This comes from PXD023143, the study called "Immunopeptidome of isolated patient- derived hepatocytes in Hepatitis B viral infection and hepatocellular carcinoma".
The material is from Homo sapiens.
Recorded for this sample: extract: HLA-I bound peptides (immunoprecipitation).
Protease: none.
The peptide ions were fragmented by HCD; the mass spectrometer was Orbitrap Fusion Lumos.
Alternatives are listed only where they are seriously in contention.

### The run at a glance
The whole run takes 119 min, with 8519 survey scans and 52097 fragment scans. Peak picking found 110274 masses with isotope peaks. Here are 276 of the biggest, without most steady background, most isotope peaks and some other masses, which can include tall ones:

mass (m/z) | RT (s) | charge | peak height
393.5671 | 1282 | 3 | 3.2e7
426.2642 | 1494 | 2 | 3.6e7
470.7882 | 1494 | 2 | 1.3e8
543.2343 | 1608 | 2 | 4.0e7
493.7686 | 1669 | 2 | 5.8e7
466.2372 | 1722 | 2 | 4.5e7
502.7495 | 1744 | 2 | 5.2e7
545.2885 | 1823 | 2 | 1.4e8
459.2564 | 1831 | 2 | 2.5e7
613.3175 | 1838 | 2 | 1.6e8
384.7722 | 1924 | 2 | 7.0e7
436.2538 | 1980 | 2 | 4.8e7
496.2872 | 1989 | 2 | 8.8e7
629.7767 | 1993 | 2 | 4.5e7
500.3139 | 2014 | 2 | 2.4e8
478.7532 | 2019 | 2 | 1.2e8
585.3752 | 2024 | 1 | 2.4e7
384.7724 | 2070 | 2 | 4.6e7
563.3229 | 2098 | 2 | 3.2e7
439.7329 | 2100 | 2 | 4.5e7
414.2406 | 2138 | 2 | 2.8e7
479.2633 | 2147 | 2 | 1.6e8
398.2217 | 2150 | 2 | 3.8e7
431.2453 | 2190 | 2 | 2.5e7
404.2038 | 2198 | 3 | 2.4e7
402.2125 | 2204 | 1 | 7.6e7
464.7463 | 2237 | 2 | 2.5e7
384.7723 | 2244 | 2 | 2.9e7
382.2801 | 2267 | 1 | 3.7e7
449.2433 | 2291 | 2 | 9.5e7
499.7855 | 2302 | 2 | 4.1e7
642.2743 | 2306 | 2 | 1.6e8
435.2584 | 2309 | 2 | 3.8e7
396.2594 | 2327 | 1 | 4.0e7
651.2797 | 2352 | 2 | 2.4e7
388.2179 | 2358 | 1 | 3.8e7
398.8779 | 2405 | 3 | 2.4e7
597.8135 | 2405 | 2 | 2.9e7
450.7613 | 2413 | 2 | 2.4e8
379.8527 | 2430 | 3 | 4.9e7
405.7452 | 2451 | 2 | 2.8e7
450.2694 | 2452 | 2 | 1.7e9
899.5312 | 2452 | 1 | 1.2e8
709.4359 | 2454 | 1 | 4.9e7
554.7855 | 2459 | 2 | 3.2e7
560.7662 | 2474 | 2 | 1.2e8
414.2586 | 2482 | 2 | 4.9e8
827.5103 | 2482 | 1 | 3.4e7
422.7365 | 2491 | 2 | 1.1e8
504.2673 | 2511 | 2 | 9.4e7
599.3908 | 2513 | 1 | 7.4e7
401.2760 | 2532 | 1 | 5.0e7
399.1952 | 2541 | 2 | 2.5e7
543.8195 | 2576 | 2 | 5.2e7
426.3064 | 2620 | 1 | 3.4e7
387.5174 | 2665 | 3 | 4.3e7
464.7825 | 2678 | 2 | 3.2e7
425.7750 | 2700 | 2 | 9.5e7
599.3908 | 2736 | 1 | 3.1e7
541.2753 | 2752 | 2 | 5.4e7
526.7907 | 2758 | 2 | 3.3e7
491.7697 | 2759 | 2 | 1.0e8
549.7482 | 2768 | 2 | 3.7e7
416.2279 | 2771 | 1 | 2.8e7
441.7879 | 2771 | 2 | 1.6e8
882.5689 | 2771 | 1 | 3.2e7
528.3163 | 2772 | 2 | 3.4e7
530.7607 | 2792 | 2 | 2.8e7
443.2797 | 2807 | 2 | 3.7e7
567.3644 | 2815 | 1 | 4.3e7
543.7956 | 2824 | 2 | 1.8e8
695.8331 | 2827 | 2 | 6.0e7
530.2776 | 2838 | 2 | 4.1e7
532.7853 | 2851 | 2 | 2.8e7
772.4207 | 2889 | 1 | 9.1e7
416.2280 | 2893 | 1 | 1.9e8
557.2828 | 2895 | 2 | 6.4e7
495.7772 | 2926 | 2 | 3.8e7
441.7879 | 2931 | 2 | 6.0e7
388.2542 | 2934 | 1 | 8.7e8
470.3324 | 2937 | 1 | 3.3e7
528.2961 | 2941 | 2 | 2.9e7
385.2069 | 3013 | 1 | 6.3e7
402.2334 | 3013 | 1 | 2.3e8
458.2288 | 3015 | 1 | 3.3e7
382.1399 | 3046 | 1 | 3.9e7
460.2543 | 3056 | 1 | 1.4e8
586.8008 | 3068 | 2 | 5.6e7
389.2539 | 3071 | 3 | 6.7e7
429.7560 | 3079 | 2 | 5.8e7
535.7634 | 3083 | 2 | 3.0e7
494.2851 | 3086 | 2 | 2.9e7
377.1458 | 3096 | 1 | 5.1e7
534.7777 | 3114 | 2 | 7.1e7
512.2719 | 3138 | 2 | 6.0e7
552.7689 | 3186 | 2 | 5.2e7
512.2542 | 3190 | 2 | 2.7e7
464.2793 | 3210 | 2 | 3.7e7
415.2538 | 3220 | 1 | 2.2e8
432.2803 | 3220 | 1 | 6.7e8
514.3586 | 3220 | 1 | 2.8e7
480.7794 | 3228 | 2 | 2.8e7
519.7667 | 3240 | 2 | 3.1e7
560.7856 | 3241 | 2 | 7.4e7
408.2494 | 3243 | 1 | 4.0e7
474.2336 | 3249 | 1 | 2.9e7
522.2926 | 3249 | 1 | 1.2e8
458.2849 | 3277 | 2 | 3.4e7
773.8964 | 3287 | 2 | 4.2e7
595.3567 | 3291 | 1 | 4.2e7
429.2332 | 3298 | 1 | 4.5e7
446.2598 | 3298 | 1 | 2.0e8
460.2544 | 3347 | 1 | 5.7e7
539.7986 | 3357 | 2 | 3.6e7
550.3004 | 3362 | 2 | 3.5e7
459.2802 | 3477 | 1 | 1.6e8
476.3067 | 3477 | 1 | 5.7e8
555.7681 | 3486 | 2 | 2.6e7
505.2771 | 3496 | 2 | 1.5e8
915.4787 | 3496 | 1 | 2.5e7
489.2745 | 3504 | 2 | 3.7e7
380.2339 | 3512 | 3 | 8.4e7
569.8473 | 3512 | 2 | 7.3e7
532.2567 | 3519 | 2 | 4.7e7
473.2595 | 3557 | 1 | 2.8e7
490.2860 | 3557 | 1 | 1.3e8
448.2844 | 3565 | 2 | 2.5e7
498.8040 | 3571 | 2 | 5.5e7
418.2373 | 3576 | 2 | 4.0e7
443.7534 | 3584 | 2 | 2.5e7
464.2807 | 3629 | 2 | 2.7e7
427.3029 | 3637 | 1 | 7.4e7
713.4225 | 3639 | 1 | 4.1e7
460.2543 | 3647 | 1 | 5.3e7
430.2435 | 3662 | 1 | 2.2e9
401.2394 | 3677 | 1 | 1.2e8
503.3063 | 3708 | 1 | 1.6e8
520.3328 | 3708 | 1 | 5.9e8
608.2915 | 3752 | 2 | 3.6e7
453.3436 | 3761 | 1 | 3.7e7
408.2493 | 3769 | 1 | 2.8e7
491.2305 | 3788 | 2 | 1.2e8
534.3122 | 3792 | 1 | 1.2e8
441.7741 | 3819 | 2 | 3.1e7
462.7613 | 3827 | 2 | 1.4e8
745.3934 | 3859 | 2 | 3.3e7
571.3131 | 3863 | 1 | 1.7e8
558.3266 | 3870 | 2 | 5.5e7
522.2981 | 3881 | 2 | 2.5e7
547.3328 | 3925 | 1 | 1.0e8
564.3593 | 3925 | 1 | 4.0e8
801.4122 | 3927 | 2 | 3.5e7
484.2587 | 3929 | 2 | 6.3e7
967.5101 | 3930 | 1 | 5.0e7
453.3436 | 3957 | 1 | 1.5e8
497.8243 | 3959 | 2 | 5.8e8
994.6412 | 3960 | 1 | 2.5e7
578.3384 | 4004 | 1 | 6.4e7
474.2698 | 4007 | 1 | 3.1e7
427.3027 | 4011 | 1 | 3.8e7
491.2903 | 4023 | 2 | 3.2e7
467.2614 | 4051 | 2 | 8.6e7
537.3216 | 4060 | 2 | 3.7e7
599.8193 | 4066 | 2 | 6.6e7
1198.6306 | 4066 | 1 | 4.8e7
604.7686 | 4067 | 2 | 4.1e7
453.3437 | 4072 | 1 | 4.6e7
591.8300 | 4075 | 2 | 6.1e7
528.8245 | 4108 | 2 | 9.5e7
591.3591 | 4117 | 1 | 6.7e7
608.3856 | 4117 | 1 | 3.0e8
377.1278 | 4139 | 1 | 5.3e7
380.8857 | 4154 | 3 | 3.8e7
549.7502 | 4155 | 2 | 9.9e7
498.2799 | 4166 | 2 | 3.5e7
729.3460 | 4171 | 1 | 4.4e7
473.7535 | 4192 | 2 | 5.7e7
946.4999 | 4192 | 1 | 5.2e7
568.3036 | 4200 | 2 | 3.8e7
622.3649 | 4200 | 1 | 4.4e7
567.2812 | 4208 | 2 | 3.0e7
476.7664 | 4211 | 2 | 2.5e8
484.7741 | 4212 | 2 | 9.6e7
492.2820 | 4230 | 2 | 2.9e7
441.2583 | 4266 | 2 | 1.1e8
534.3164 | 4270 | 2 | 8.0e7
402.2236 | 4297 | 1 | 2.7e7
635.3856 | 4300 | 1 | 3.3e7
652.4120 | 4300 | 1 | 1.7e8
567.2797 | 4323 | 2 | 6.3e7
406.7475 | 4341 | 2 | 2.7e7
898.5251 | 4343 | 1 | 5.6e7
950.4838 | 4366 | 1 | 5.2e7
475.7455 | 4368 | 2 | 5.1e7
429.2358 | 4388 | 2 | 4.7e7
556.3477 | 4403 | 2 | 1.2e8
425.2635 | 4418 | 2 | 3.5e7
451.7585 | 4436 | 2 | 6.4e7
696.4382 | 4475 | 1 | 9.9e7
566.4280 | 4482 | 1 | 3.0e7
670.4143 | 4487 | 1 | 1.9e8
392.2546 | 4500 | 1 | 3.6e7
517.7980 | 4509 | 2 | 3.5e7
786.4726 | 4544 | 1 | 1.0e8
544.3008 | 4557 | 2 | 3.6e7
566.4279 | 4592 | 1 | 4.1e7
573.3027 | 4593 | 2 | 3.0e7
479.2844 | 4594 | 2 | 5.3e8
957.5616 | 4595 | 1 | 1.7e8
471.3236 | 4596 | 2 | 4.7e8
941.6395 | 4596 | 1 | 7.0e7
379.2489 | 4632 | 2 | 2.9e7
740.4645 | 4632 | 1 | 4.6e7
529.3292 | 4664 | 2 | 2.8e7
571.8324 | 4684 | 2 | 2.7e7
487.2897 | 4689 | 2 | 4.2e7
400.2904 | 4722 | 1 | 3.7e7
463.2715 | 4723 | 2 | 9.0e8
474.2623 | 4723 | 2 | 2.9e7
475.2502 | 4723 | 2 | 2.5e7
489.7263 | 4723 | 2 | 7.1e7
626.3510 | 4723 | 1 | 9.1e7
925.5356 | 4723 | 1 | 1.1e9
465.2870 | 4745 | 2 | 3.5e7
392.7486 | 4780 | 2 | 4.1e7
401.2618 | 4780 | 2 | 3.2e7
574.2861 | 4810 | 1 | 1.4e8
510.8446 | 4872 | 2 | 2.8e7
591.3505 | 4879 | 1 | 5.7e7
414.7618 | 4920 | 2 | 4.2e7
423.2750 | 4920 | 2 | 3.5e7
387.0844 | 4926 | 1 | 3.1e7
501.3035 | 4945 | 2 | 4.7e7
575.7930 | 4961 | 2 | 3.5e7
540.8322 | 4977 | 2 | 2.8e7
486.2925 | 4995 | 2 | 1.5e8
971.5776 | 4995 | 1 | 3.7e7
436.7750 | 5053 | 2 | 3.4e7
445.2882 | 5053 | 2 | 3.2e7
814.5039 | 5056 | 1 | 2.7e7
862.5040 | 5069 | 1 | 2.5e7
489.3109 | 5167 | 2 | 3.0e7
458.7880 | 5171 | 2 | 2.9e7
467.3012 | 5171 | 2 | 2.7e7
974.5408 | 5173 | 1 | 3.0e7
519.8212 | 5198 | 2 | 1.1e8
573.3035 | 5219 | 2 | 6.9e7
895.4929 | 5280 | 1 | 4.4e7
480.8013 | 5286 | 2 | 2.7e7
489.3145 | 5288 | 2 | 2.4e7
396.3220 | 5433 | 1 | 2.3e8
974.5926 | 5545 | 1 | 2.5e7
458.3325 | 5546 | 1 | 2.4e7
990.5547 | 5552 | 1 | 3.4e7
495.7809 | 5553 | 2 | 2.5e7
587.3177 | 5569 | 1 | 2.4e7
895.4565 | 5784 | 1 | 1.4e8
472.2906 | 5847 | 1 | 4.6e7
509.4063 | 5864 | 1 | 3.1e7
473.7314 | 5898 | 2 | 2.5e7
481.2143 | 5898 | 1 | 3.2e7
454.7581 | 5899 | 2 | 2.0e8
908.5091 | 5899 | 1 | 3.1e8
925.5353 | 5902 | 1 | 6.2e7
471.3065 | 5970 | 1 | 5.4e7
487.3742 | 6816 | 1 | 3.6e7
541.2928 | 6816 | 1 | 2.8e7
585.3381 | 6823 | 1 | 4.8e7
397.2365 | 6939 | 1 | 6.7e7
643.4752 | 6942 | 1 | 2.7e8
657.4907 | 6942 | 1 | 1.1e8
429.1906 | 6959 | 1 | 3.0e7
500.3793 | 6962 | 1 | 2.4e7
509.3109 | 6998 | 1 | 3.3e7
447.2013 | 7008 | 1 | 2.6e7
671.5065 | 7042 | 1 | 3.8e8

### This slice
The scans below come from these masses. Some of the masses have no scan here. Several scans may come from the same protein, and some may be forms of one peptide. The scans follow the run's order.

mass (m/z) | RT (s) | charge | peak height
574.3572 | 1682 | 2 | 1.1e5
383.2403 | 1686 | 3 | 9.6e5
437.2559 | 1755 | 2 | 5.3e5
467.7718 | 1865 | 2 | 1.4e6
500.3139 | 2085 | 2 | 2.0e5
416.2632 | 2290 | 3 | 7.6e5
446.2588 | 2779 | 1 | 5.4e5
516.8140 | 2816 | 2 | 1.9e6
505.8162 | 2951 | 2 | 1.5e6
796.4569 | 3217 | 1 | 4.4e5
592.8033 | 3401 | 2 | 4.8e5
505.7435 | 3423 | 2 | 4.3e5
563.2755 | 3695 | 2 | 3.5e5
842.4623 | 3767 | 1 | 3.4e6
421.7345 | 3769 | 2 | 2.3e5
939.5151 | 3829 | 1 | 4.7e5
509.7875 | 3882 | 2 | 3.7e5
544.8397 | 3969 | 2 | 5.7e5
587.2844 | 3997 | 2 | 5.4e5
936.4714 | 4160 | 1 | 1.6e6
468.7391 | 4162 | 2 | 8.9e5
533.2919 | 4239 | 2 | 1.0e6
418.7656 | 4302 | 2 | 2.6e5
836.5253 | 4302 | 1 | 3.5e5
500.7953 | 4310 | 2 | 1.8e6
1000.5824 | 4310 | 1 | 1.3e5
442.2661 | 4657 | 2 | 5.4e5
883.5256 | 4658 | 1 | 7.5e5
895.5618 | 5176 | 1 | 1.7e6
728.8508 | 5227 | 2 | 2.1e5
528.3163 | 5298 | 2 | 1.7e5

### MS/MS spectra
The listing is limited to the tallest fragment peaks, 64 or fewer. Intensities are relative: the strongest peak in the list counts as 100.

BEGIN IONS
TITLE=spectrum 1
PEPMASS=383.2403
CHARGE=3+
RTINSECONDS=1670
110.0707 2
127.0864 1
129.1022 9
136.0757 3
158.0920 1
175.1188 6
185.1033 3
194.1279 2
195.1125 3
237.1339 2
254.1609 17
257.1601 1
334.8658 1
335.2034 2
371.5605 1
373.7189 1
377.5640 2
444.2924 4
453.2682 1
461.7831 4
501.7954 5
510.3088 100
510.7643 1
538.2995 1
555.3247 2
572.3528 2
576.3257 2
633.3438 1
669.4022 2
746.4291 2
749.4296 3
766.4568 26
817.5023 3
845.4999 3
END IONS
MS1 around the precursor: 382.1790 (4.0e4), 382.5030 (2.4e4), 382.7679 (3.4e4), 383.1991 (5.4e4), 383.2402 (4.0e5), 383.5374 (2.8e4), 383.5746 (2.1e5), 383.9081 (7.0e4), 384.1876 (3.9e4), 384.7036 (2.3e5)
Top hit: KPRPPQGLVR
Estimated confidence: 0.99
Source protein: Mannosyl-oligosaccharide glucosidase (MOGS, Q13724)
Marked peaks:
- y9^2, 510.3088
- y7, 766.4568
- int. PR, 254.1609
- y1, 175.1188
- y9-NH3^2, 501.7954
- y4, 444.2924
- y8^2, 461.7831
- int. PP, 195.1125
- y7-NH3, 749.4296
- precursor-NH3^3, 377.5640
- y6, 669.4022
- y5, 572.3528
- y6^2, 335.2034
- y5-NH3, 555.3247
- int. PRPPQ, 576.3257
- y2-NH3, 257.1601
- y8-NH3^2, 453.2682
- int. PRPPQG, 633.3438
- y1-NH3, 158.0920

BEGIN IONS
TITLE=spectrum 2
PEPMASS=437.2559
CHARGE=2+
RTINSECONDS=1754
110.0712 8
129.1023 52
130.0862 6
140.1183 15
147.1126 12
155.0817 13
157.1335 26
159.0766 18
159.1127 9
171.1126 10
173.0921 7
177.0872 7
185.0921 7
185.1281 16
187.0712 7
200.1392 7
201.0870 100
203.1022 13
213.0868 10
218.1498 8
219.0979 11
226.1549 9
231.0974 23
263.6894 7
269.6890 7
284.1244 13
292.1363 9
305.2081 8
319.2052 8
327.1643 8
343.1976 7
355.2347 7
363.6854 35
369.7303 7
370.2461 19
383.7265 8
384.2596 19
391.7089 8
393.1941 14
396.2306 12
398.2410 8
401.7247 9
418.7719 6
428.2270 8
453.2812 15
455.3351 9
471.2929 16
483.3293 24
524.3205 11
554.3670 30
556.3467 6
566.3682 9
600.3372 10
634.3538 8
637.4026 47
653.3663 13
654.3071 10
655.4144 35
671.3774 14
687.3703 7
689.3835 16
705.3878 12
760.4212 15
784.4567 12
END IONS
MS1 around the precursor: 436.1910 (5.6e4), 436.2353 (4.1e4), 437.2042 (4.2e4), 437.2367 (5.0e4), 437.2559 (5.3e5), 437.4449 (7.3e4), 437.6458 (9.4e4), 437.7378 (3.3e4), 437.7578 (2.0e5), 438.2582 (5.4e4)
Top hit: LAKAVATEA
Estimated confidence: 0.99
Source protein: Vacuolar protein sorting-associated protein 4B (VPS4B, O75351) (or a close relative)
Marked peaks:
- y2-H2O, 201.0870
- b7-H2O, 637.4026
- b7, 655.4144
- b6, 554.3670
- a2, 157.1335
- b5, 483.3293
- int. TE, 231.0974
- int. AKAV, 370.2461
- b4, 384.2596
- b2, 185.1281
- y7, 689.3835
- y8, 760.4212
- y7-H2O, 671.3774
- int. AT-H2O, 155.0817
- int. TE-CO, 203.1022
- b8, 784.4567
- y2, 219.0979
- int. AV, 171.1126
- int. TE-H2O, 213.0868
- a5, 455.3351
- b8-H2O^2, 383.7265
- b7-H2O^2, 319.2052
- int. AT, 173.0921
- int. AVAT, 343.1976
- int. AK, 200.1392

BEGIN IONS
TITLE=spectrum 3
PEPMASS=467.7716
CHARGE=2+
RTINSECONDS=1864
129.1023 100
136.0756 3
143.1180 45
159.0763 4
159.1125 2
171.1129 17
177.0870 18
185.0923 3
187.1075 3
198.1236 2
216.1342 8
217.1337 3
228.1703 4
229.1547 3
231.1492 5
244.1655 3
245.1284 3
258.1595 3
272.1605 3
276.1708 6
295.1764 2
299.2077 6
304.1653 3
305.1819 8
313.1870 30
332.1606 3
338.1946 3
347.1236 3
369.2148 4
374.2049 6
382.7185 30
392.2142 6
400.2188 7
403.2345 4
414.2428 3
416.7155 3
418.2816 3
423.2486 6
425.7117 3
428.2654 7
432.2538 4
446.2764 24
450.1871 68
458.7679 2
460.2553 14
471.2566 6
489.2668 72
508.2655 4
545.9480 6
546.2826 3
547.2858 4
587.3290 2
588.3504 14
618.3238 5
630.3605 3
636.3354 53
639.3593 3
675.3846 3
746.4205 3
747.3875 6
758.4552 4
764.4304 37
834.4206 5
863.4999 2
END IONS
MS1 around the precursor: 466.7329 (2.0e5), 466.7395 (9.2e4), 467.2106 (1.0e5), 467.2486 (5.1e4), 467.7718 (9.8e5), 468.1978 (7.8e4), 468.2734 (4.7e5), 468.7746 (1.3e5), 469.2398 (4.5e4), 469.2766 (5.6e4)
Top hit: AVKFPSKSA
Estimated confidence: 0.99
Source protein: Intermembrane lipid transfer protein VPS13D (VPS13D, Q5THJ4)
Marked peaks:
- y5, 489.2668
- y6, 636.3354
- a2, 143.1180
- y7, 764.4304
- int. PSK, 313.1870
- y7^2, 382.7185
- b4, 446.2764
- y2, 177.0870
- b2, 171.1129
- int. KFPS, 460.2553
- y3, 305.1819
- int. SK, 216.1342
- int. PSKS, 400.2188
- b4-H2O, 428.2654
- b8^2, 423.2486
- b3, 299.2077
- y4-H2O, 374.2049
- y5-H2O, 471.2566
- int. KF, 276.1708
- y4, 392.2142
- y6-H2O, 618.3238
- int. VK, 228.1703
- y2-H2O, 159.0763
- y8^2, 432.2538
- b7, 758.4552
- b8-H2O^2, 414.2428
- int. PS, 185.0923
- int. FPS, 332.1606
- b6, 630.3605
- int. FP-CO, 217.1337
- int. FP, 245.1284
- y7-H2O, 746.4205
- a4, 418.2816
- precursor-H2O^2, 458.7679
- y8, 863.4999
- int. SK-H2O, 198.1236
- int. PSK-H2O, 295.1764

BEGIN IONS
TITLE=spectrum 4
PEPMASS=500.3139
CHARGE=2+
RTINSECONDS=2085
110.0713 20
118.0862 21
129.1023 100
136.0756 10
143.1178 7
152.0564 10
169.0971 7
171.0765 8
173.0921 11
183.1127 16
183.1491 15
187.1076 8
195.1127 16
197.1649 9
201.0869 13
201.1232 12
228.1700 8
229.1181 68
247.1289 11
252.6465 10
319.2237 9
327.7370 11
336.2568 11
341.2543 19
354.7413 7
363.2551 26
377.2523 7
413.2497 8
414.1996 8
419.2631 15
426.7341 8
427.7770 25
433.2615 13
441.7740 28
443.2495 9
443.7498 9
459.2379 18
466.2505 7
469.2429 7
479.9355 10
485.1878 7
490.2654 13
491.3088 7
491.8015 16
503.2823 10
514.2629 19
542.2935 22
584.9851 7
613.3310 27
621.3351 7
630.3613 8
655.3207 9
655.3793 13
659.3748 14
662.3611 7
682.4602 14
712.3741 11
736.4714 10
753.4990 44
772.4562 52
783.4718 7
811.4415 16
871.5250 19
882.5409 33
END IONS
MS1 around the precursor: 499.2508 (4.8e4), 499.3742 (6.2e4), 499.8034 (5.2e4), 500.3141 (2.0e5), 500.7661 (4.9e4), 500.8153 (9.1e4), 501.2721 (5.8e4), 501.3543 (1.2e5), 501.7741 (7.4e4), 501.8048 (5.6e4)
Top hit: KVIKNVAEV
Estimated confidence: 0.99
Source protein: Cytochrome P450 2E1 (CYP2E1, P05181)
Marked peaks:
- y2-H2O, 229.1181
- y7, 772.4562
- b7, 753.4990
- b8, 882.5409
- b8^2, 441.7740
- y1, 118.0862
- y8, 871.5250
- b3, 341.2543
- precursor-NH3^2, 491.8015
- y6, 659.3748
- b6, 682.4602
- b8-NH3^2, 433.2615
- y2, 247.1289
- b7-NH3, 736.4714
- int. NVAE, 414.1996
- int. KNVA, 413.2497
- b2, 228.1700
- b7^2, 377.2523
- precursor-H2O^2, 491.3088

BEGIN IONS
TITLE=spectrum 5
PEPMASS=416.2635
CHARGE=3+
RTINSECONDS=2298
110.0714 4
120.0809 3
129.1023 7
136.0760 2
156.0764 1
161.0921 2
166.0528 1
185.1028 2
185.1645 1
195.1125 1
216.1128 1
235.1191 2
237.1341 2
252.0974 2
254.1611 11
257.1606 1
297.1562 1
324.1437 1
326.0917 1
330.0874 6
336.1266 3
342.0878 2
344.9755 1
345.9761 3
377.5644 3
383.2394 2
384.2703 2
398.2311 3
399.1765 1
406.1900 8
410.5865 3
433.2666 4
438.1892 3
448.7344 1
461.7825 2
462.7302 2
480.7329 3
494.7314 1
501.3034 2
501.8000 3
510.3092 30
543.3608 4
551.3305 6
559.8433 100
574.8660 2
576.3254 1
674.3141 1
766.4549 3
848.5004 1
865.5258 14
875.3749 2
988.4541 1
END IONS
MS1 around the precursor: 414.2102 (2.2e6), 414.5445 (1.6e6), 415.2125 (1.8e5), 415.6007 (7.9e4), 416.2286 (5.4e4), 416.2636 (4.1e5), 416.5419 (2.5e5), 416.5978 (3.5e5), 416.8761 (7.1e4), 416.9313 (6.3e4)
Compared with scan 1, the neutral mass is about 99.07 Da heavier. Moved by the same mass, divided by the ion's charge: scan 1's y4 to 543.3608 (y5 here), y7 to 865.5258 (y8 here), y9^2 to 559.8433 (y10^2 here).
Top hit: KPRPPQGLVRV
Estimated confidence: 0.90
Source protein: Mannosyl-oligosaccharide glucosidase (MOGS, Q13724)
Marked peaks:
- y10^2, 559.8433
- y8, 865.5258
- int. PR, 254.1611
- y10-NH3^2, 551.3305
- y5, 543.3608
- y8^2, 433.2666
- precursor-NH3^3, 410.5865
- int. PRPPQ, 576.3254
- y8-NH3, 848.5004
- y2-NH3, 257.1606
- int. PP, 195.1125

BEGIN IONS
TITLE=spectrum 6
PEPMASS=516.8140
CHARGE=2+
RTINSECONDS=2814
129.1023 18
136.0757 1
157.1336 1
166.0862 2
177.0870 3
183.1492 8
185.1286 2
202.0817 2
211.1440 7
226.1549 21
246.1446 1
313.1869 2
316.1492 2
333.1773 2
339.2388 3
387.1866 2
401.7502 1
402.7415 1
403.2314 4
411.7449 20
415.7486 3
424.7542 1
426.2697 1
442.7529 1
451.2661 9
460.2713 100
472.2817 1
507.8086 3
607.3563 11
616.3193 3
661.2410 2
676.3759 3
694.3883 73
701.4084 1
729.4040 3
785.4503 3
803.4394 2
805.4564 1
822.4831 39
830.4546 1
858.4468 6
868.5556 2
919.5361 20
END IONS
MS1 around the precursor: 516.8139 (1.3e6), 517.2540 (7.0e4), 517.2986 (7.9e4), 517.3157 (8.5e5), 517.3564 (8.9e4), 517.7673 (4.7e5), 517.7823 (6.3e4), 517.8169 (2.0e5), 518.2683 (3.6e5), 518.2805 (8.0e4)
Top hit: IPKSFTRLA
Estimated confidence: 0.99
Source protein: Cytochrome P450 2E1 (CYP2E1, P05181)
Marked peaks:
- y8^2, 460.2713
- y6, 694.3883
- y7, 822.4831
- int. PK, 226.1549
- y8, 919.5361
- y7^2, 411.7449
- y5, 607.3563
- y8-H2O^2, 451.2661
- a2, 183.1492
- b2, 211.1440
- y7-NH3^2, 403.2314
- precursor-H2O^2, 507.8086
- b3, 339.2388
- b7^2, 415.7486
- y6-H2O, 676.3759
- y2-H2O, 185.1286
- int. PKS, 313.1869
- b4, 426.2697
- y7-H2O^2, 402.7415
- y7-NH3, 805.4564

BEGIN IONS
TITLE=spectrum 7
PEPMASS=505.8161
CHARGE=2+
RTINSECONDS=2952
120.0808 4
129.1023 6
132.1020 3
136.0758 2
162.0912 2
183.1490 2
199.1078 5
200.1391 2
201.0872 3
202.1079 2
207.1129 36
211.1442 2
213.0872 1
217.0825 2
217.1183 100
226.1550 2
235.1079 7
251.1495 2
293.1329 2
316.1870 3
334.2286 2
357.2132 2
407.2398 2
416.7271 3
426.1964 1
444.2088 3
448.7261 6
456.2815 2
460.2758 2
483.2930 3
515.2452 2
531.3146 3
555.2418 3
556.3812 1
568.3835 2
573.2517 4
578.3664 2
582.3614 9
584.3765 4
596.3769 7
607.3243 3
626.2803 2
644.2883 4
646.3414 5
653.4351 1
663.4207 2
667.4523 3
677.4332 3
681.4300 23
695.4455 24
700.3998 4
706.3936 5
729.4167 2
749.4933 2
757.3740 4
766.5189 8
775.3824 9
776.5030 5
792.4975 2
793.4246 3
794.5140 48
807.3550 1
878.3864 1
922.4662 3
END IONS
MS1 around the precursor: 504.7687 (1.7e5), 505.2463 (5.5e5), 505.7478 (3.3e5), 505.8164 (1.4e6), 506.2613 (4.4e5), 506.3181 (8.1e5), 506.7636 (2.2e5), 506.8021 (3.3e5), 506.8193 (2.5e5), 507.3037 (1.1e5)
Top hit: IPKGTVVVPT
Estimated confidence: 0.90
Source protein: Cytochrome P450 2E1 (CYP2E1, P05181)
Marked peaks:
- y2, 217.1183
- b8, 794.5140
- b7, 695.4455
- int. PKGTVV, 582.3614
- a8, 766.5189
- b6, 596.3769
- y2-H2O, 199.1078
- b8-H2O, 776.5030
- y3, 316.1870
- b7-H2O, 677.4332
- int. PKGTV, 483.2930
- a7, 667.4523
- int. PK, 226.1550
- a2, 183.1490
- b2, 211.1442
- int. GTVV, 357.2132
- a6, 568.3835
- b6-H2O, 578.3664
Likely co-fragmented peptide: SFEDAKEAL (2+, m/z 505.25): y1 132.1020, b2 235.1079, y4 460.2758, y5 531.3146, y6 646.3414, y7 775.3824, b7 807.3550, b8 878.3864

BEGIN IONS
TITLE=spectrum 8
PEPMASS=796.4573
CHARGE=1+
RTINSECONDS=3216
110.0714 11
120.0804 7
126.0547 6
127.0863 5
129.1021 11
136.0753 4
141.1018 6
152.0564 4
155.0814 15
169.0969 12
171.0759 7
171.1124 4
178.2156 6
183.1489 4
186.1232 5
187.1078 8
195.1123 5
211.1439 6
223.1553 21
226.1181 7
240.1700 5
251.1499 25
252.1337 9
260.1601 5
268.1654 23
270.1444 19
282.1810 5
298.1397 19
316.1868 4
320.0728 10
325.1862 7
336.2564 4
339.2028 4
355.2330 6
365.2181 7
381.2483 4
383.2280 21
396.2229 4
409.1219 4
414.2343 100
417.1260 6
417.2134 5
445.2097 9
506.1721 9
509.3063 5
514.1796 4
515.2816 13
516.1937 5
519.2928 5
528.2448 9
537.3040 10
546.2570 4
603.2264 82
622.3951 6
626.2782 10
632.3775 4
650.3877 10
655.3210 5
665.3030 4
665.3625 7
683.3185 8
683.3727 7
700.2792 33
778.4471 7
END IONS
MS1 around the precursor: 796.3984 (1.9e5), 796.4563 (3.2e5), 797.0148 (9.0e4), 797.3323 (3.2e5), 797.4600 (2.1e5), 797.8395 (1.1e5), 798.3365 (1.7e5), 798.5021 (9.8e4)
Top hit: IPATPGIGA
Estimated confidence: 0.99
Source protein: Vacuolar protein sorting-associated protein 28 homolog (VPS28, Q9UK41)
Marked peaks:
- y5, 414.2343
- int. PGI, 268.1654
- b4, 383.2280
- int. PAT, 270.1444
- y6, 515.2816
- b7, 650.3877
- b6, 537.3040
- int. PAT-H2O, 252.1337
- precursor-H2O, 778.4471
- int. PGIG, 325.1862
- b4-H2O, 365.2181
- y8, 683.3727
- y8-H2O, 665.3625
- a7, 622.3951
- a4, 355.2330
- b2, 211.1439
- b3, 282.1810
- a6, 509.3063
- y3, 260.1601
- b6-H2O, 519.2928
- b7-H2O, 632.3775
- a2, 183.1489

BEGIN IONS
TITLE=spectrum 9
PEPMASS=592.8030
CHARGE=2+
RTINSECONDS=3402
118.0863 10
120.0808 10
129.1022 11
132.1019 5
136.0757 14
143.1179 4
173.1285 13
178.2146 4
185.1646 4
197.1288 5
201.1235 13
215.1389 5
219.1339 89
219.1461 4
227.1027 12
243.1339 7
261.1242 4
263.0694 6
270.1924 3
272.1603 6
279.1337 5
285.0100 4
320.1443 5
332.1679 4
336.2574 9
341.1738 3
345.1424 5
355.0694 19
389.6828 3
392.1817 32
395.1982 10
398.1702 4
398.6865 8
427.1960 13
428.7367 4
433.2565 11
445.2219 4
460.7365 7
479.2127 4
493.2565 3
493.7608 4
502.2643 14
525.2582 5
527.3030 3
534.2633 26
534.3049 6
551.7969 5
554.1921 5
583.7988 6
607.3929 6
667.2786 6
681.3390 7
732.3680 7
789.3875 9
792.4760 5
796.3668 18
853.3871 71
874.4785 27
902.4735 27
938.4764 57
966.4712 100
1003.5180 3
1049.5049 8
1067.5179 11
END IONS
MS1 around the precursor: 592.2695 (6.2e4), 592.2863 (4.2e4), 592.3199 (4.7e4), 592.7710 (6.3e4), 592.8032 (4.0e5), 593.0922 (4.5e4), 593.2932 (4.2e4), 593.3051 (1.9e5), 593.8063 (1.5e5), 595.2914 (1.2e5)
Top hit: RLYTM(ox)DGITV
Estimated confidence: 0.99
Source protein: Cytochrome P450 2E1 (CYP2E1, P05181)
Marked peaks:
- b8, 966.4712
- y2, 219.1339
- b7, 853.3871
- a8, 938.4764
- b8-CH4SO, 902.4735
- b9^2, 534.2633
- b6, 796.3668
- imm Y, 136.0757
- y2-H2O, 201.1235
- b7^2, 427.1960
- b9, 1067.5179
- b3, 433.2565
- y1, 118.0863
- b7-CH4SO, 789.3875
- b9-H2O, 1049.5049
- b6^2, 398.6865
- b5, 681.3390
- b6-CH4SO, 732.3680
- b4, 534.3049
- precursor-H2O^2, 583.7988
- int. M(ox)D, 263.0694
- int. GIT, 272.1603
- int. IT, 215.1389
- b9-H2O^2, 525.2582
- int. IT-H2O, 197.1288
- b5-H2O^2, 332.1679
- b2, 270.1924
- b5^2, 341.1738
- b9-CH4SO, 1003.5180
- b6-H2O^2, 389.6828

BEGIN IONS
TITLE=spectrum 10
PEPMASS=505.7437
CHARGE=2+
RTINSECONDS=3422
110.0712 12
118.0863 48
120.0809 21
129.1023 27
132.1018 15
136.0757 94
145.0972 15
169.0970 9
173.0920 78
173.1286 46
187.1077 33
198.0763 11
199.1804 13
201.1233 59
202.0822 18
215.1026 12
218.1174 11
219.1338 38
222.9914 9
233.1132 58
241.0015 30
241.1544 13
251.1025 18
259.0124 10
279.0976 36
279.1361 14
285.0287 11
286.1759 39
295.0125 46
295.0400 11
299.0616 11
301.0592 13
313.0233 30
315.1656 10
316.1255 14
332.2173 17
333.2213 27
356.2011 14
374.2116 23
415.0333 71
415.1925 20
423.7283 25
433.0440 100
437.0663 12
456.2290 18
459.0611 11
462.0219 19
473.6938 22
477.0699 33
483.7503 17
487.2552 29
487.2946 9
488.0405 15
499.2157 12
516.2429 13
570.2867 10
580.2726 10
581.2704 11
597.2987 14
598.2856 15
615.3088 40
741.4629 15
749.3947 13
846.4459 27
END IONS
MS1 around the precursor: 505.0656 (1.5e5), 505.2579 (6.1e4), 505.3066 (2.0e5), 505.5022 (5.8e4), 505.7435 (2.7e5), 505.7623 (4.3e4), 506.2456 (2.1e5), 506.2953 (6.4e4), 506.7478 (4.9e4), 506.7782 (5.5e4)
Top hit: SLNSNVYDV
Estimated confidence: 0.99
Source protein: Deubiquitinating protein VCPIP1 (VCPIP1, Q96JH7)
Marked peaks:
- imm Y, 136.0757
- b2, 201.1233
- y2, 233.1132
- y1, 118.0863
- a2, 173.1286
- b6, 615.3088
- int. NSNV, 415.1925
- b6-NH3, 598.2856
- b6-H2O, 597.2987
- int. NSN, 316.1255
- b5, 516.2429
- b5-NH3, 499.2157
- y2-H2O, 215.1026
- b3, 315.1656

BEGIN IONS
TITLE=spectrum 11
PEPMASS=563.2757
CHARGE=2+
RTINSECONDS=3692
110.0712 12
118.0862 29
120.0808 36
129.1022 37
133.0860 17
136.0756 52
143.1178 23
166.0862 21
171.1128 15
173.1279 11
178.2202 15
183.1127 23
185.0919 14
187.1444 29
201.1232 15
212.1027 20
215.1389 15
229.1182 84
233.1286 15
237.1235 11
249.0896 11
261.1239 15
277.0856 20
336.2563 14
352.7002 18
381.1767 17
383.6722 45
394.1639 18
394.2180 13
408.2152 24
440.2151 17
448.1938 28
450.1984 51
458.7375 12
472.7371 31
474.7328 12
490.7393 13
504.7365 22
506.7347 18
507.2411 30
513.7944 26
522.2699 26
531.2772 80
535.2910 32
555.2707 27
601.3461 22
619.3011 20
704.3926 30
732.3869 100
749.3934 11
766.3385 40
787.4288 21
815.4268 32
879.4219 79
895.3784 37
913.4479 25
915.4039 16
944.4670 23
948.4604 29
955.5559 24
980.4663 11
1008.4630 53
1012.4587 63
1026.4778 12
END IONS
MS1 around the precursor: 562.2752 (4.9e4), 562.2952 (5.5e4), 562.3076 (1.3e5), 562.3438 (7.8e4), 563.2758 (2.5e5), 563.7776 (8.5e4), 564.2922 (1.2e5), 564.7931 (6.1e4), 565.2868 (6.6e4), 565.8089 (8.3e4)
Top hit: IPRSFMM(ox)EV
Estimated confidence: 0.99
Source protein: E3 ubiquitin-protein ligase RBBP6 (RBBP6, Q7Z6E9)
Marked peaks:
- b6, 732.3869
- y2-H2O, 229.1182
- precursor-CH4SO^2, 531.2772
- b7, 879.4219
- y8, 1012.4587
- b8, 1008.4630
- int. PRSFMM(ox), 766.3385
- imm F, 120.0808
- b7-CH4SO, 815.4268
- a6, 704.3926
- y8-CH4SO, 948.4604
- y1, 118.0862
- b8-CH4SO, 944.4670
- b8^2, 504.7365
- b5, 601.3461
- int. PRSFM, 619.3011
- y3, 394.1639
- y8^2, 506.7347
- b7^2, 440.2151
- y7, 915.4039
- y8-CH4SO^2, 474.7328
- a8, 980.4663

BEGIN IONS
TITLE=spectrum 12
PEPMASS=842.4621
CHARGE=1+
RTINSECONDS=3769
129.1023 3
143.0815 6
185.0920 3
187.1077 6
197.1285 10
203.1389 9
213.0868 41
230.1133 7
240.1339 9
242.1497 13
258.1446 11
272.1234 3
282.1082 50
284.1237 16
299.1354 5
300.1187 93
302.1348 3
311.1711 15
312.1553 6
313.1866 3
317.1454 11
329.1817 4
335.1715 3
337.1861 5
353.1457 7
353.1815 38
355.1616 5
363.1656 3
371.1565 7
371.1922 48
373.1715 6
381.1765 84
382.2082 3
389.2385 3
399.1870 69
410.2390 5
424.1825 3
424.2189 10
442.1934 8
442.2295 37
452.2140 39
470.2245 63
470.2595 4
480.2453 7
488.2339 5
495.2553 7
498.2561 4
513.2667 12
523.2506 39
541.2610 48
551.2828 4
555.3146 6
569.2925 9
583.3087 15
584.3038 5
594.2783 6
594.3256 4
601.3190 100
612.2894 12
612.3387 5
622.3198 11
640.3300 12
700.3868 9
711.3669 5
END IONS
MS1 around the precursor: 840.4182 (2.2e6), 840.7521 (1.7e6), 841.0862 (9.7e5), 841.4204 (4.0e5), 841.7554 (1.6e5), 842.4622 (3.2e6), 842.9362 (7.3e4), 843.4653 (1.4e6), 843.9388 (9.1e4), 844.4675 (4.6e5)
Top hit: AAVPDSVAL
Estimated confidence: 0.99
Source protein: Intermembrane lipid transfer protein VPS13D (VPS13D, Q5THJ4)
Marked peaks:
- y6, 601.3190
- int. PDS, 300.1187
- int. VPDS, 399.1870
- int. PDSVA, 470.2245
- int. PDS-H2O, 282.1082
- b6, 541.2610
- b6-H2O, 523.2506
- int. DSV-H2O, 284.1237
- y6-H2O, 583.3087
- b3, 242.1497
- b7, 640.3300
- a6, 513.2667
- b7-H2O, 622.3198
- int. SVA, 258.1446
- int. SVA-H2O, 240.1339
- y7, 700.3868
- y2, 203.1389
- int. VPD, 312.1553
- int. DSVA, 373.1715
- b2, 143.0815
- a7, 612.3387
- b8, 711.3669
- y4, 389.2385
- int. DSV, 302.1348

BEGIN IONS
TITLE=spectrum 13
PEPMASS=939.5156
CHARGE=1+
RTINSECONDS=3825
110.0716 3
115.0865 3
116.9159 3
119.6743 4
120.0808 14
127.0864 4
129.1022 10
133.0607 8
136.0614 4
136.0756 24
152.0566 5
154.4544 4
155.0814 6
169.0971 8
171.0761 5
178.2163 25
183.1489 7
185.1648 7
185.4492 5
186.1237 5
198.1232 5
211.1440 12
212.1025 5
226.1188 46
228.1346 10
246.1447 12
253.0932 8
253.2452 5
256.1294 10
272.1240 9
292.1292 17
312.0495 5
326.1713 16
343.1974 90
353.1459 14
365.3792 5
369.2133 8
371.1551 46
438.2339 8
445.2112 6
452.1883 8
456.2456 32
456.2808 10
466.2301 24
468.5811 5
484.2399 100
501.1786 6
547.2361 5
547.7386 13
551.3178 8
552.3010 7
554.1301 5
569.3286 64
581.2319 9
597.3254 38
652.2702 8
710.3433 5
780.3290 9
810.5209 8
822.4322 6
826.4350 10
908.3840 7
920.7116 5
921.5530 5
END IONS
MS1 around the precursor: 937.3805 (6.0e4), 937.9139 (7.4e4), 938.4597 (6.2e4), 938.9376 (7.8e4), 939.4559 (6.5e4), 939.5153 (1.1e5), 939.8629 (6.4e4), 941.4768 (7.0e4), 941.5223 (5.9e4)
Top hit: IPASDLPQV
Estimated confidence: 0.99
Source protein: Unconventional myosin-Id (MYO1D, O94832)
Marked peaks:
- b5, 484.2399
- y3, 343.1974
- a6, 569.3286
- int. PASD, 371.1551
- b6, 597.3254
- a5, 456.2456
- b5-H2O, 466.2301
- int. DLP, 326.1713
- b2, 211.1440
- y2, 246.1447
- int. PAS, 256.1294
- y2-H2O, 228.1346
- y8, 826.4350
- y4, 456.2808
- b4, 369.2133
- a2, 183.1489
- b8, 822.4322

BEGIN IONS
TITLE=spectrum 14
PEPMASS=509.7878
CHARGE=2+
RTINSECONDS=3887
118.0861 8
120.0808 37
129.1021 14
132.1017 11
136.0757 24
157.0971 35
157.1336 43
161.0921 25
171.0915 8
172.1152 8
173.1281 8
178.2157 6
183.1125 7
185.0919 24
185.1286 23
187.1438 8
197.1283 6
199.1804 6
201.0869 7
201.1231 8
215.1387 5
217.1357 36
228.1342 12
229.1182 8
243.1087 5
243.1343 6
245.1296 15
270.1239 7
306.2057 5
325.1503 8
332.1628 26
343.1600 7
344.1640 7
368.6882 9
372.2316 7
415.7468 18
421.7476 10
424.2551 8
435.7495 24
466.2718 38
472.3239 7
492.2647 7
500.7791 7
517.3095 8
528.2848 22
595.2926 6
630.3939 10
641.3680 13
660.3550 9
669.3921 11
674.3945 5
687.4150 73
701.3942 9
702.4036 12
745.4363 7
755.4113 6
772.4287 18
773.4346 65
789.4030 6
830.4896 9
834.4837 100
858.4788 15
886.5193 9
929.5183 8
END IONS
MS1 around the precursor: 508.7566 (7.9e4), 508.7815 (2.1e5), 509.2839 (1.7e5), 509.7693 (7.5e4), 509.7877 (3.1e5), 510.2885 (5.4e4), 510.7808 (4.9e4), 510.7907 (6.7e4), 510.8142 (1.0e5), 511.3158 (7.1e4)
Top hit: SPFGLRSLAA
Estimated confidence: 0.99
Source protein: Mannosyl-oligosaccharide glucosidase (MOGS, Q13724)
Marked peaks:
- y8, 834.4837
- y7, 687.4150
- int. LA-CO, 157.1336
- y9^2, 466.2718
- imm F, 120.0808
- int. PF-CO, 217.1357
- a2, 157.0971
- b3, 332.1628
- y2, 161.0921
- b2, 185.0919
- int. LA, 185.1286
- b8, 858.4788
- int. PF, 245.1296
- y6, 630.3939
- a8, 830.4896
- int. SL, 201.1231
- b9, 929.5183
- int. SL-CO, 173.1281
- y5, 517.3095
- precursor-H2O^2, 500.7791
- int. SL-H2O, 183.1125

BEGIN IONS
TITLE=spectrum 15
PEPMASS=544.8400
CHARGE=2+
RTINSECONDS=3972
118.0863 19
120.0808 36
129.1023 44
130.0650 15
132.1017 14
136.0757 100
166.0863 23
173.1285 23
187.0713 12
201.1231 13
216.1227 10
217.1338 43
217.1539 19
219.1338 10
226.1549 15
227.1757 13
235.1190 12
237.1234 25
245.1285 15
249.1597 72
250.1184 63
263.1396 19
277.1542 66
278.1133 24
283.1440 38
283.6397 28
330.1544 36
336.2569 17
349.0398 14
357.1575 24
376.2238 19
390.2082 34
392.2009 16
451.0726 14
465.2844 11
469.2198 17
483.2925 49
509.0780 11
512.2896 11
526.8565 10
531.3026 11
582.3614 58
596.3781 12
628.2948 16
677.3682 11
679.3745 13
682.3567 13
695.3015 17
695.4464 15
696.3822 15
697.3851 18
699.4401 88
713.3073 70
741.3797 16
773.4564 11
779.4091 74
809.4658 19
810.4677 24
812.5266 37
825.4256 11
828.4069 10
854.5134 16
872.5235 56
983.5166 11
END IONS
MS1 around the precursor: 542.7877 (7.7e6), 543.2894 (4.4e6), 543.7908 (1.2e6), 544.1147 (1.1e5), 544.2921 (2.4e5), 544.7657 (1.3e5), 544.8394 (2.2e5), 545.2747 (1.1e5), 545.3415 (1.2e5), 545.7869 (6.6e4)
Top hit: YLIPKGTVVV
Estimated confidence: 0.99
Source protein: Cytochrome P450 2E1 (CYP2E1, P05181)
Marked peaks:
- imm Y, 136.0757
- y7, 699.4401
- a2, 249.1597
- b2, 277.1542
- int. PKGTVV, 582.3614
- b8, 872.5235
- int. PKGTV, 483.2925
- y8, 812.5266
- y2, 217.1539
- y1, 118.0863
- b8-H2O, 854.5134
- b7, 773.4564

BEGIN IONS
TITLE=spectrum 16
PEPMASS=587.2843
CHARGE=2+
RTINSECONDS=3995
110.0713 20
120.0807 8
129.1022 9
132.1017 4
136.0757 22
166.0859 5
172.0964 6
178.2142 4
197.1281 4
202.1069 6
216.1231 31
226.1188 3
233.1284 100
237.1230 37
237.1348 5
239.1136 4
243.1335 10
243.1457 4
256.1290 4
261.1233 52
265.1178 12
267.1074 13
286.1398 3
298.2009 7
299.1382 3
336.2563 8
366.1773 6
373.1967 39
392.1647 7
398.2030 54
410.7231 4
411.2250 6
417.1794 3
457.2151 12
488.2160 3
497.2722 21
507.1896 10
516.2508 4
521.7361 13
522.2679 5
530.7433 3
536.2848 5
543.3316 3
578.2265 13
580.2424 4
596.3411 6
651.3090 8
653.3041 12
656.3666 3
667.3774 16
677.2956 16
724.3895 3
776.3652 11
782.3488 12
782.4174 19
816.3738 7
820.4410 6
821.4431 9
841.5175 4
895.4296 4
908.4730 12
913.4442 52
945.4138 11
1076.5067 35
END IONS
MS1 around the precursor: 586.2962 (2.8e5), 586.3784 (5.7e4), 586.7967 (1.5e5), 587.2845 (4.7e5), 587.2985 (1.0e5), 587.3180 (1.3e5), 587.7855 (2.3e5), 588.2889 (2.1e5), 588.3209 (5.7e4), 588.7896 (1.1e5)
Top hit: PYMDAVVHEI
Estimated confidence: 0.99
Source protein: Cytochrome P450 2E1 (CYP2E1, P05181)
Marked peaks:
- a2, 233.1284
- y3, 398.2030
- b2, 261.1233
- y8, 913.4442
- y9, 1076.5067
- imm Y, 136.0757
- y4, 497.2722
- imm H, 110.0713
- y6, 667.3774
- b6, 677.2956
- int. HE, 267.1074
- b9^2, 521.7361
- b5, 578.2265
- b8^2, 457.2151
- b7, 776.3652
- y2-H2O, 243.1335
- b4, 507.1896
- b3, 392.1647
- y5, 596.3411
- int. VHE, 366.1773
- int. VH, 237.1348
- y1, 132.1017
- int. HE-CO, 239.1136
- int. MDAV, 417.1794
- int. DAV, 286.1398

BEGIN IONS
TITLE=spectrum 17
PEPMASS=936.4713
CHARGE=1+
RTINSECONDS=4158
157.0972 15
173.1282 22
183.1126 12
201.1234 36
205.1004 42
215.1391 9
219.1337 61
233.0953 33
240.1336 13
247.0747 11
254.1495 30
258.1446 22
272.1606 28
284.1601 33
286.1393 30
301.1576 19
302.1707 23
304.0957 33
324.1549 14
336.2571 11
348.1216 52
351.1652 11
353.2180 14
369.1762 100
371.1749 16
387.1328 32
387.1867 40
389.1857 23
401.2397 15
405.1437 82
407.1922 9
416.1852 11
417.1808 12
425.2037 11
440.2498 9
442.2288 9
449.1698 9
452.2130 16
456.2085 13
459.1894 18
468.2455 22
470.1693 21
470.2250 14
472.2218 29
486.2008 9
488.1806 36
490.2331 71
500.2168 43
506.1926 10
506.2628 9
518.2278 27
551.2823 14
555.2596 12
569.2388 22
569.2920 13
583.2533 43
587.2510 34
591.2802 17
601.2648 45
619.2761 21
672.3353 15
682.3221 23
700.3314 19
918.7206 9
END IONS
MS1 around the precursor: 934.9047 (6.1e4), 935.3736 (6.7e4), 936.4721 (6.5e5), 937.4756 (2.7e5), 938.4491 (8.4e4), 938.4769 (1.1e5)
Top hit: TMDGITVTV
Estimated confidence: 0.99
Source protein: Cytochrome P450 2E1 (CYP2E1, P05181)
Marked peaks:
- b4, 405.1437
- a5, 490.2331
- y2, 219.1337
- b3, 348.1216
- b6-H2O, 601.2648
- b5-H2O, 500.2168
- a2, 205.1004
- int. DGIT, 387.1867
- y2-H2O, 201.1234
- int. TVT-H2O, 284.1601
- int. MDG, 304.0957
- b2, 233.0953
- b4-H2O, 387.1328
- int. DGI, 286.1393
- int. GIT-H2O, 254.1495
- int. GIT, 272.1606
- b5, 518.2278
- int. TVT, 302.1707
- b6, 619.2761
- b7-H2O, 700.3314
- a6, 591.2802
- y4-H2O, 401.2397
- int. MDGI, 417.1808

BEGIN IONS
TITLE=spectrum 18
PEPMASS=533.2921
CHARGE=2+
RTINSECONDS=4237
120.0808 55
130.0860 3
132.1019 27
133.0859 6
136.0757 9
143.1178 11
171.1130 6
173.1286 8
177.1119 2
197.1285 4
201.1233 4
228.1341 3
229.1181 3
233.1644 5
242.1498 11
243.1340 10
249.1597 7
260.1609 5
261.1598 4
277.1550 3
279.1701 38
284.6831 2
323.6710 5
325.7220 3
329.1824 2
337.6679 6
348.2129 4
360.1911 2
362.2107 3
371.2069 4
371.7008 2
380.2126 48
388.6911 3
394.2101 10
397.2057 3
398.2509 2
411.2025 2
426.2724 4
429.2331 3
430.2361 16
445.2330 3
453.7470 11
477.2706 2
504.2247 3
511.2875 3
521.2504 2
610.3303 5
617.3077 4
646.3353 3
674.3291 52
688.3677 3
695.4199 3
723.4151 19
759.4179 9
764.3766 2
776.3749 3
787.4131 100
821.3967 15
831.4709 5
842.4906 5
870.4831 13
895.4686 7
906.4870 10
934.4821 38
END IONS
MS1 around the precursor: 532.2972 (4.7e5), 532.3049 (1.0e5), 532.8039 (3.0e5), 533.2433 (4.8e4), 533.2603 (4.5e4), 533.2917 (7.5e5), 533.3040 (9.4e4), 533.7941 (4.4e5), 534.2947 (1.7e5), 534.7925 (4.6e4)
Top hit: GLARM(ox)ELFL
Estimated confidence: 0.99
Source protein: Cytochrome P450 2E1 (CYP2E1, P05181) (or a close relative)
Marked peaks:
- b7, 787.4131
- imm F, 120.0808
- b6, 674.3291
- b8, 934.4821
- y2, 279.1701
- y1, 132.1019
- b7-CH4SO, 723.4151
- b8-CH4SO, 870.4831
- a2, 143.1178
- b3, 242.1498
- b7^2, 394.2101
- int. EL, 243.1340
- a8, 906.4870
- a7, 759.4179
- y7, 895.4686
- b6^2, 337.6679
- b2, 171.1130
- b6-CH4SO, 610.3303
- y7-CH4SO, 831.4709
- y2-H2O, 261.1598
- int. ARM(ox)E, 504.2247
- a6, 646.3353
- b4, 398.2509

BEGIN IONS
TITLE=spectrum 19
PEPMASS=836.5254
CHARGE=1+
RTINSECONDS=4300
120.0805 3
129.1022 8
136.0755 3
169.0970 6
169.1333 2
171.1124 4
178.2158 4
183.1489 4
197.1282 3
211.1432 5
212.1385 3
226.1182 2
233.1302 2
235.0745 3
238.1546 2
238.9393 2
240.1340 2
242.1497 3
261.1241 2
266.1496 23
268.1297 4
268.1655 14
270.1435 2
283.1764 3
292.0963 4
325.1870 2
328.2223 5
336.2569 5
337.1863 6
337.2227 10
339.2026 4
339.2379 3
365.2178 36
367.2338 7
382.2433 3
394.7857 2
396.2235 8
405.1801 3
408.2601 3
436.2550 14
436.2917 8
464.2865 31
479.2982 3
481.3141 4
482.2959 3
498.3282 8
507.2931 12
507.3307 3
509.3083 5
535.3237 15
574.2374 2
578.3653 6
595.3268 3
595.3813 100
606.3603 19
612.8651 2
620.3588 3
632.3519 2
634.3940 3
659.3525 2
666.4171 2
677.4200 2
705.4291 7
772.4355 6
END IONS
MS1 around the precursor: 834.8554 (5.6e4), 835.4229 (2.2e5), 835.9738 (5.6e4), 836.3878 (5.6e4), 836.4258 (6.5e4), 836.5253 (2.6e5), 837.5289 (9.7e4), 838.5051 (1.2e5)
Top hit: VAAPPAVVL
Estimated confidence: 0.99
Source protein: StAR-related lipid transfer protein 8 (STARD8, Q92502)
Marked peaks:
- y6, 595.3813
- int. PPAV, 365.2178
- int. PPAVV, 464.2865
- int. APP, 266.1496
- b7, 606.3603
- int. PAV, 268.1655
- b5, 436.2550
- b6, 507.2931
- y5, 498.3282
- b8, 705.4291
- int. PAVV, 367.2338
- int. AAPP, 337.1863
- a7, 578.3653
- b2, 171.1124
- b4, 339.2026
- a5, 408.2601
- b3, 242.1497
- a6, 479.2982
- y7, 666.4171
- int. AAP, 240.1340

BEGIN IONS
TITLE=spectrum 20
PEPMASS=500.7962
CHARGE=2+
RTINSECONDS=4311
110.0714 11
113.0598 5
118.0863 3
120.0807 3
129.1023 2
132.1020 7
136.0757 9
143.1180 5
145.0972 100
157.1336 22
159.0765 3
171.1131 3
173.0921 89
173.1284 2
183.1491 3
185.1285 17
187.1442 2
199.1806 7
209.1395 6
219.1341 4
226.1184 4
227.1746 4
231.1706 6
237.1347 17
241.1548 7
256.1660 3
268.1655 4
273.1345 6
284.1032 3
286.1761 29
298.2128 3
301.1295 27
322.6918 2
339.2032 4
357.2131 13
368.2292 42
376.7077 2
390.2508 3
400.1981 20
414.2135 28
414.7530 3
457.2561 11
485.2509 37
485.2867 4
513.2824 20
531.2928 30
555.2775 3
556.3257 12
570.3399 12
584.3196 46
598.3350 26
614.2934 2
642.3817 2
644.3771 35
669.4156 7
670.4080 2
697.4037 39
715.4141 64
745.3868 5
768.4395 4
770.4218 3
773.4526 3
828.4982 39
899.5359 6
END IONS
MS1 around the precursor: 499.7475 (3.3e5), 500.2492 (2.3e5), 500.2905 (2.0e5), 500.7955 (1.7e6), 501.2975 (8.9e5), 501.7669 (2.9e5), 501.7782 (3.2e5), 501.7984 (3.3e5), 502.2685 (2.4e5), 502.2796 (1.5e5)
Top hit: TALAIYHVI
Estimated confidence: 0.99
Source protein: Lysosomal-associated transmembrane protein 5 (LAPTM5, Q13571)
Marked peaks:
- a2, 145.0972
- b2, 173.0921
- y6, 715.4141
- y3, 368.2292
- y7, 828.4982
- int. AIYH, 485.2509
- y5, 644.3771
- y4, 531.2928
- b3, 286.1761
- int. IYH, 414.2135
- int. YH, 301.1295
- int. AL-CO, 157.1336
- int. YHV, 400.1981
- y4-H2O, 513.2824
- int. HV, 237.1347
- int. AL, 185.1285
- b4, 357.2131
- imm H, 110.0714
- imm Y, 136.0757
- y1, 132.1020
- int. YH-CO, 273.1345
- int. HV-CO, 209.1395
- y8, 899.5359
- y2, 231.1706
- b3-H2O, 268.1655
- b4-H2O, 339.2032
- int. LAI, 298.2128
- int. ALA, 256.1660
- y7^2, 414.7530
- b7, 770.4218
- b7-H2O^2, 376.7077
- y5^2, 322.6918

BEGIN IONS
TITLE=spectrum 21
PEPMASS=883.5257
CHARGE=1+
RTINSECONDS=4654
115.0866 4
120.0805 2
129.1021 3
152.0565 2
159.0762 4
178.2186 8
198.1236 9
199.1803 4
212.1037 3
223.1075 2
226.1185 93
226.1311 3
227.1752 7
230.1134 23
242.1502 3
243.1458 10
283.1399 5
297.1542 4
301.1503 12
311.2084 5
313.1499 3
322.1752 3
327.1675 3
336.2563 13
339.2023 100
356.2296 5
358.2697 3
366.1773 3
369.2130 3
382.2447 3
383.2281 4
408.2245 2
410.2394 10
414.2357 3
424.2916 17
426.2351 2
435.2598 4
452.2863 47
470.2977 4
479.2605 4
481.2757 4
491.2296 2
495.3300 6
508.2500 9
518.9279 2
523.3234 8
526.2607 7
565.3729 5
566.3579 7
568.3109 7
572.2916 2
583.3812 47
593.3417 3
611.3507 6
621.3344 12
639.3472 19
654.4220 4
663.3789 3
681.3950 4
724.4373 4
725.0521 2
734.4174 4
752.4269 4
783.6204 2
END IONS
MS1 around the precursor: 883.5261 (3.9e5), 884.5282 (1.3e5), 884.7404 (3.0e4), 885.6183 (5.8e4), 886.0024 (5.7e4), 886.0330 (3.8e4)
Top hit: SAAAPQLLI
Estimated confidence: 0.99
Source protein: Bone marrow stromal antigen 2 (BST2, Q10589)
Marked peaks:
- int. PQL, 339.2023
- int. PQLL, 452.2863
- y5, 583.3812
- b3, 230.1134
- b7, 639.3472
- b4, 301.1503
- b7-H2O, 621.3344
- int. APQL, 410.2394
- b6-H2O, 508.2500
- y2-H2O, 227.1752
- b6, 526.2607
- y5-NH3, 566.3579
- a7, 611.3507
- b4-H2O, 283.1399
- b2, 159.0762
- b8, 752.4269
- y6, 654.4220
- int. APQ, 297.1542
- a8, 724.4373
- b8-H2O, 734.4174
- y3, 358.2697

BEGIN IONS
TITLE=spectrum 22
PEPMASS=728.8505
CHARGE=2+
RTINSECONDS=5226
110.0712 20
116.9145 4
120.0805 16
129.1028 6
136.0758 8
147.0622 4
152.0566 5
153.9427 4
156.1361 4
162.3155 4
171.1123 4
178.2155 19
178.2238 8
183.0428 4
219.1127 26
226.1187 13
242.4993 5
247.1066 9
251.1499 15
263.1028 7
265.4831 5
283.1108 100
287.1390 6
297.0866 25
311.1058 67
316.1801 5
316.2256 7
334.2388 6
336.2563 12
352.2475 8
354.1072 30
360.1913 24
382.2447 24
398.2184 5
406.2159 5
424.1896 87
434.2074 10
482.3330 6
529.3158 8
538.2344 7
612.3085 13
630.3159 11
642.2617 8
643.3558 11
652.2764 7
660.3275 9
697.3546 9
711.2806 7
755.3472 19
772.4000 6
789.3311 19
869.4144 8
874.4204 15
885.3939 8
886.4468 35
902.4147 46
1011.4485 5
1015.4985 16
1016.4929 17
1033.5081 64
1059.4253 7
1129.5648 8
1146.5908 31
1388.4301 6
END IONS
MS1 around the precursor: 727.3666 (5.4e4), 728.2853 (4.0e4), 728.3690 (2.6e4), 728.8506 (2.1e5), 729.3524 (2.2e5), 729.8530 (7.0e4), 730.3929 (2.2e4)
Top hit: M(ox)YLFNENFHLL
Estimated confidence: 0.99
Source protein: Cytochrome P450 2E1 (CYP2E1, P05181)
Marked peaks:
- a2, 283.1108
- b3, 424.1896
- b2, 311.1058
- y8, 1033.5081
- y7, 886.4468
- y9, 1146.5908
- b3-CH4SO, 360.1913
- y3, 382.2447
- imm H, 110.0712
- y8-NH3, 1016.4929
- y8-H2O, 1015.4985
- imm F, 120.0805
- int. HL, 251.1499
- y5, 643.3558
- b2-CH4SO, 247.1066
- y7-NH3, 869.4144
- imm Y, 136.0758
- y4, 529.3158
- y9-NH3, 1129.5648
- y6, 772.4000
- int. FHL, 398.2184

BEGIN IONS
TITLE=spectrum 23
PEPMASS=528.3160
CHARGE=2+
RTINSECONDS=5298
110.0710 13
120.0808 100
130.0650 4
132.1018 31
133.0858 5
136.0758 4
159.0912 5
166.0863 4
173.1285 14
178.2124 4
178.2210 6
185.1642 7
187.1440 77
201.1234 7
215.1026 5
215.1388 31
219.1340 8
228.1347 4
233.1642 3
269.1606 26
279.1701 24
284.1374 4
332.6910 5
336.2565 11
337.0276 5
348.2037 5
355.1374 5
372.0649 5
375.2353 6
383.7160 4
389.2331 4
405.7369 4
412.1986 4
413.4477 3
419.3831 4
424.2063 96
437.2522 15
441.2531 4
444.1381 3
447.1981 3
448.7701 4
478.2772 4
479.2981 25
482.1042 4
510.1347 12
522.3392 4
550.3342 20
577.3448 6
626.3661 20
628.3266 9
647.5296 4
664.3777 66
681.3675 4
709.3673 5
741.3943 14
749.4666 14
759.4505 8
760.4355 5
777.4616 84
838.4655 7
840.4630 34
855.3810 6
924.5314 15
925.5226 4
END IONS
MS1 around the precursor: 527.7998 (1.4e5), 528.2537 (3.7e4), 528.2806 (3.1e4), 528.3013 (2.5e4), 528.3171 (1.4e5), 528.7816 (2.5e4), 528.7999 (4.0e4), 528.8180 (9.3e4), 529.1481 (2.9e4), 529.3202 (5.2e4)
Top hit: SLVHINIFL
Estimated confidence: 0.99
Source protein: Intermembrane lipid transfer protein VPS13D (VPS13D, Q5THJ4)
Marked peaks:
- imm F, 120.0808
- b7, 777.4616
- b6, 664.3777
- y1, 132.1018
- y2, 279.1701
- b5, 550.3342
- b4, 437.2522
- b8, 924.5314
- a7, 749.4666
- a2, 173.1285
- imm H, 110.0710
- b7-H2O, 759.4505
- b2, 201.1234
- b6^2, 332.6910
- b7-NH3, 760.4355
- int. HINI, 478.2772
- int. IN, 228.1347
- b7^2, 389.2331
- a5, 522.3392
Likely co-fragmented peptide: TLVDFPLHL (2+, m/z 527.80): b2 215.1388, y2 269.1606, y4 479.2981, y5 626.3661, y6 741.3943, y7 840.4630

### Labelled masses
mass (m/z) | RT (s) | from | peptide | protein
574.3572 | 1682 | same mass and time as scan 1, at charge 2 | KPRPPQGLVR | MOGS
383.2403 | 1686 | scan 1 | KPRPPQGLVR | MOGS
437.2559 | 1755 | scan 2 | LAKAVATEA | VPS4B (or a close relative)
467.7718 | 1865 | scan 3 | AVKFPSKSA | VPS13D
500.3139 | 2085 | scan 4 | KVIKNVAEV | CYP2E1
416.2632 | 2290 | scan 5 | KPRPPQGLVRV | MOGS
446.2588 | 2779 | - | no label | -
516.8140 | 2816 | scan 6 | IPKSFTRLA | CYP2E1
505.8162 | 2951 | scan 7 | IPKGTVVVPT | CYP2E1
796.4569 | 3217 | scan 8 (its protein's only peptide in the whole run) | IPATPGIGA | VPS28 (rests on one peptide)
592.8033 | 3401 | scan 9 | RLYTM(ox)DGITV | CYP2E1
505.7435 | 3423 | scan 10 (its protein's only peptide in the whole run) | SLNSNVYDV | VCPIP1 (rests on one peptide)
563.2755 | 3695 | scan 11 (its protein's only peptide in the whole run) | IPRSFMM(ox)EV | RBBP6 (rests on one peptide)
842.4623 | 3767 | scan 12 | AAVPDSVAL | VPS13D
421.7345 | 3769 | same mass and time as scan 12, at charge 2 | AAVPDSVAL | VPS13D
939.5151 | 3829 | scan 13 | IPASDLPQV | MYO1D
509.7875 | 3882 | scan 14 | SPFGLRSLAA | MOGS
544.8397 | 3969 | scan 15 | YLIPKGTVVV | CYP2E1
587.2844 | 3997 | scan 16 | PYMDAVVHEI | CYP2E1
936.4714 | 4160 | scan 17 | TMDGITVTV | CYP2E1
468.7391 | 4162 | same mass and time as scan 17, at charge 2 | TMDGITVTV | CYP2E1
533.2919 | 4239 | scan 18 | GLARM(ox)ELFL | CYP2E1 (or a close relative)
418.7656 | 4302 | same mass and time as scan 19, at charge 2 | VAAPPAVVL | STARD8
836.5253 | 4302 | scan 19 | VAAPPAVVL | STARD8
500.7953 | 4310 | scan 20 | TALAIYHVI | LAPTM5
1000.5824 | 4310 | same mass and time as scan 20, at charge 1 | TALAIYHVI | LAPTM5
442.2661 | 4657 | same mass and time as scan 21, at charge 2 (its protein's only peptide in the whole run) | SAAAPQLLI | BST2 (rests on one peptide)
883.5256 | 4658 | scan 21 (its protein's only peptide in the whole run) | SAAAPQLLI | BST2 (rests on one peptide)
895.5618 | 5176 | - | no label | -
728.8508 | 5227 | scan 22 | M(ox)YLFNENFHLL | CYP2E1
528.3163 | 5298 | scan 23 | SLVHINIFL | VPS13D

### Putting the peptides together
- Scans 1, 5 and 14: 3 peptides of Mannosyl-oligosaccharide glucosidase (MOGS, Q13724). These scans cover residues 665-675 and 724-733 of its 837 residues.
- Scans 3, 12 and 23: 3 peptides of Intermembrane lipid transfer protein VPS13D (VPS13D, Q5THJ4). These scans cover residues 1783-1791, 2599-2607 and 3914-3922 of its 4388 residues.
- Scans 4, 6, 7, 9, 15, 16, 17, 18 and 22: 9 peptides of Cytochrome P450 2E1 (CYP2E1, P05181). These scans cover residues 53-61, 200-210, 234-242, 282-293, 348-357, 381-392 and 441-449 of its 493 residues. 1 of the peptides could also come from a close relative.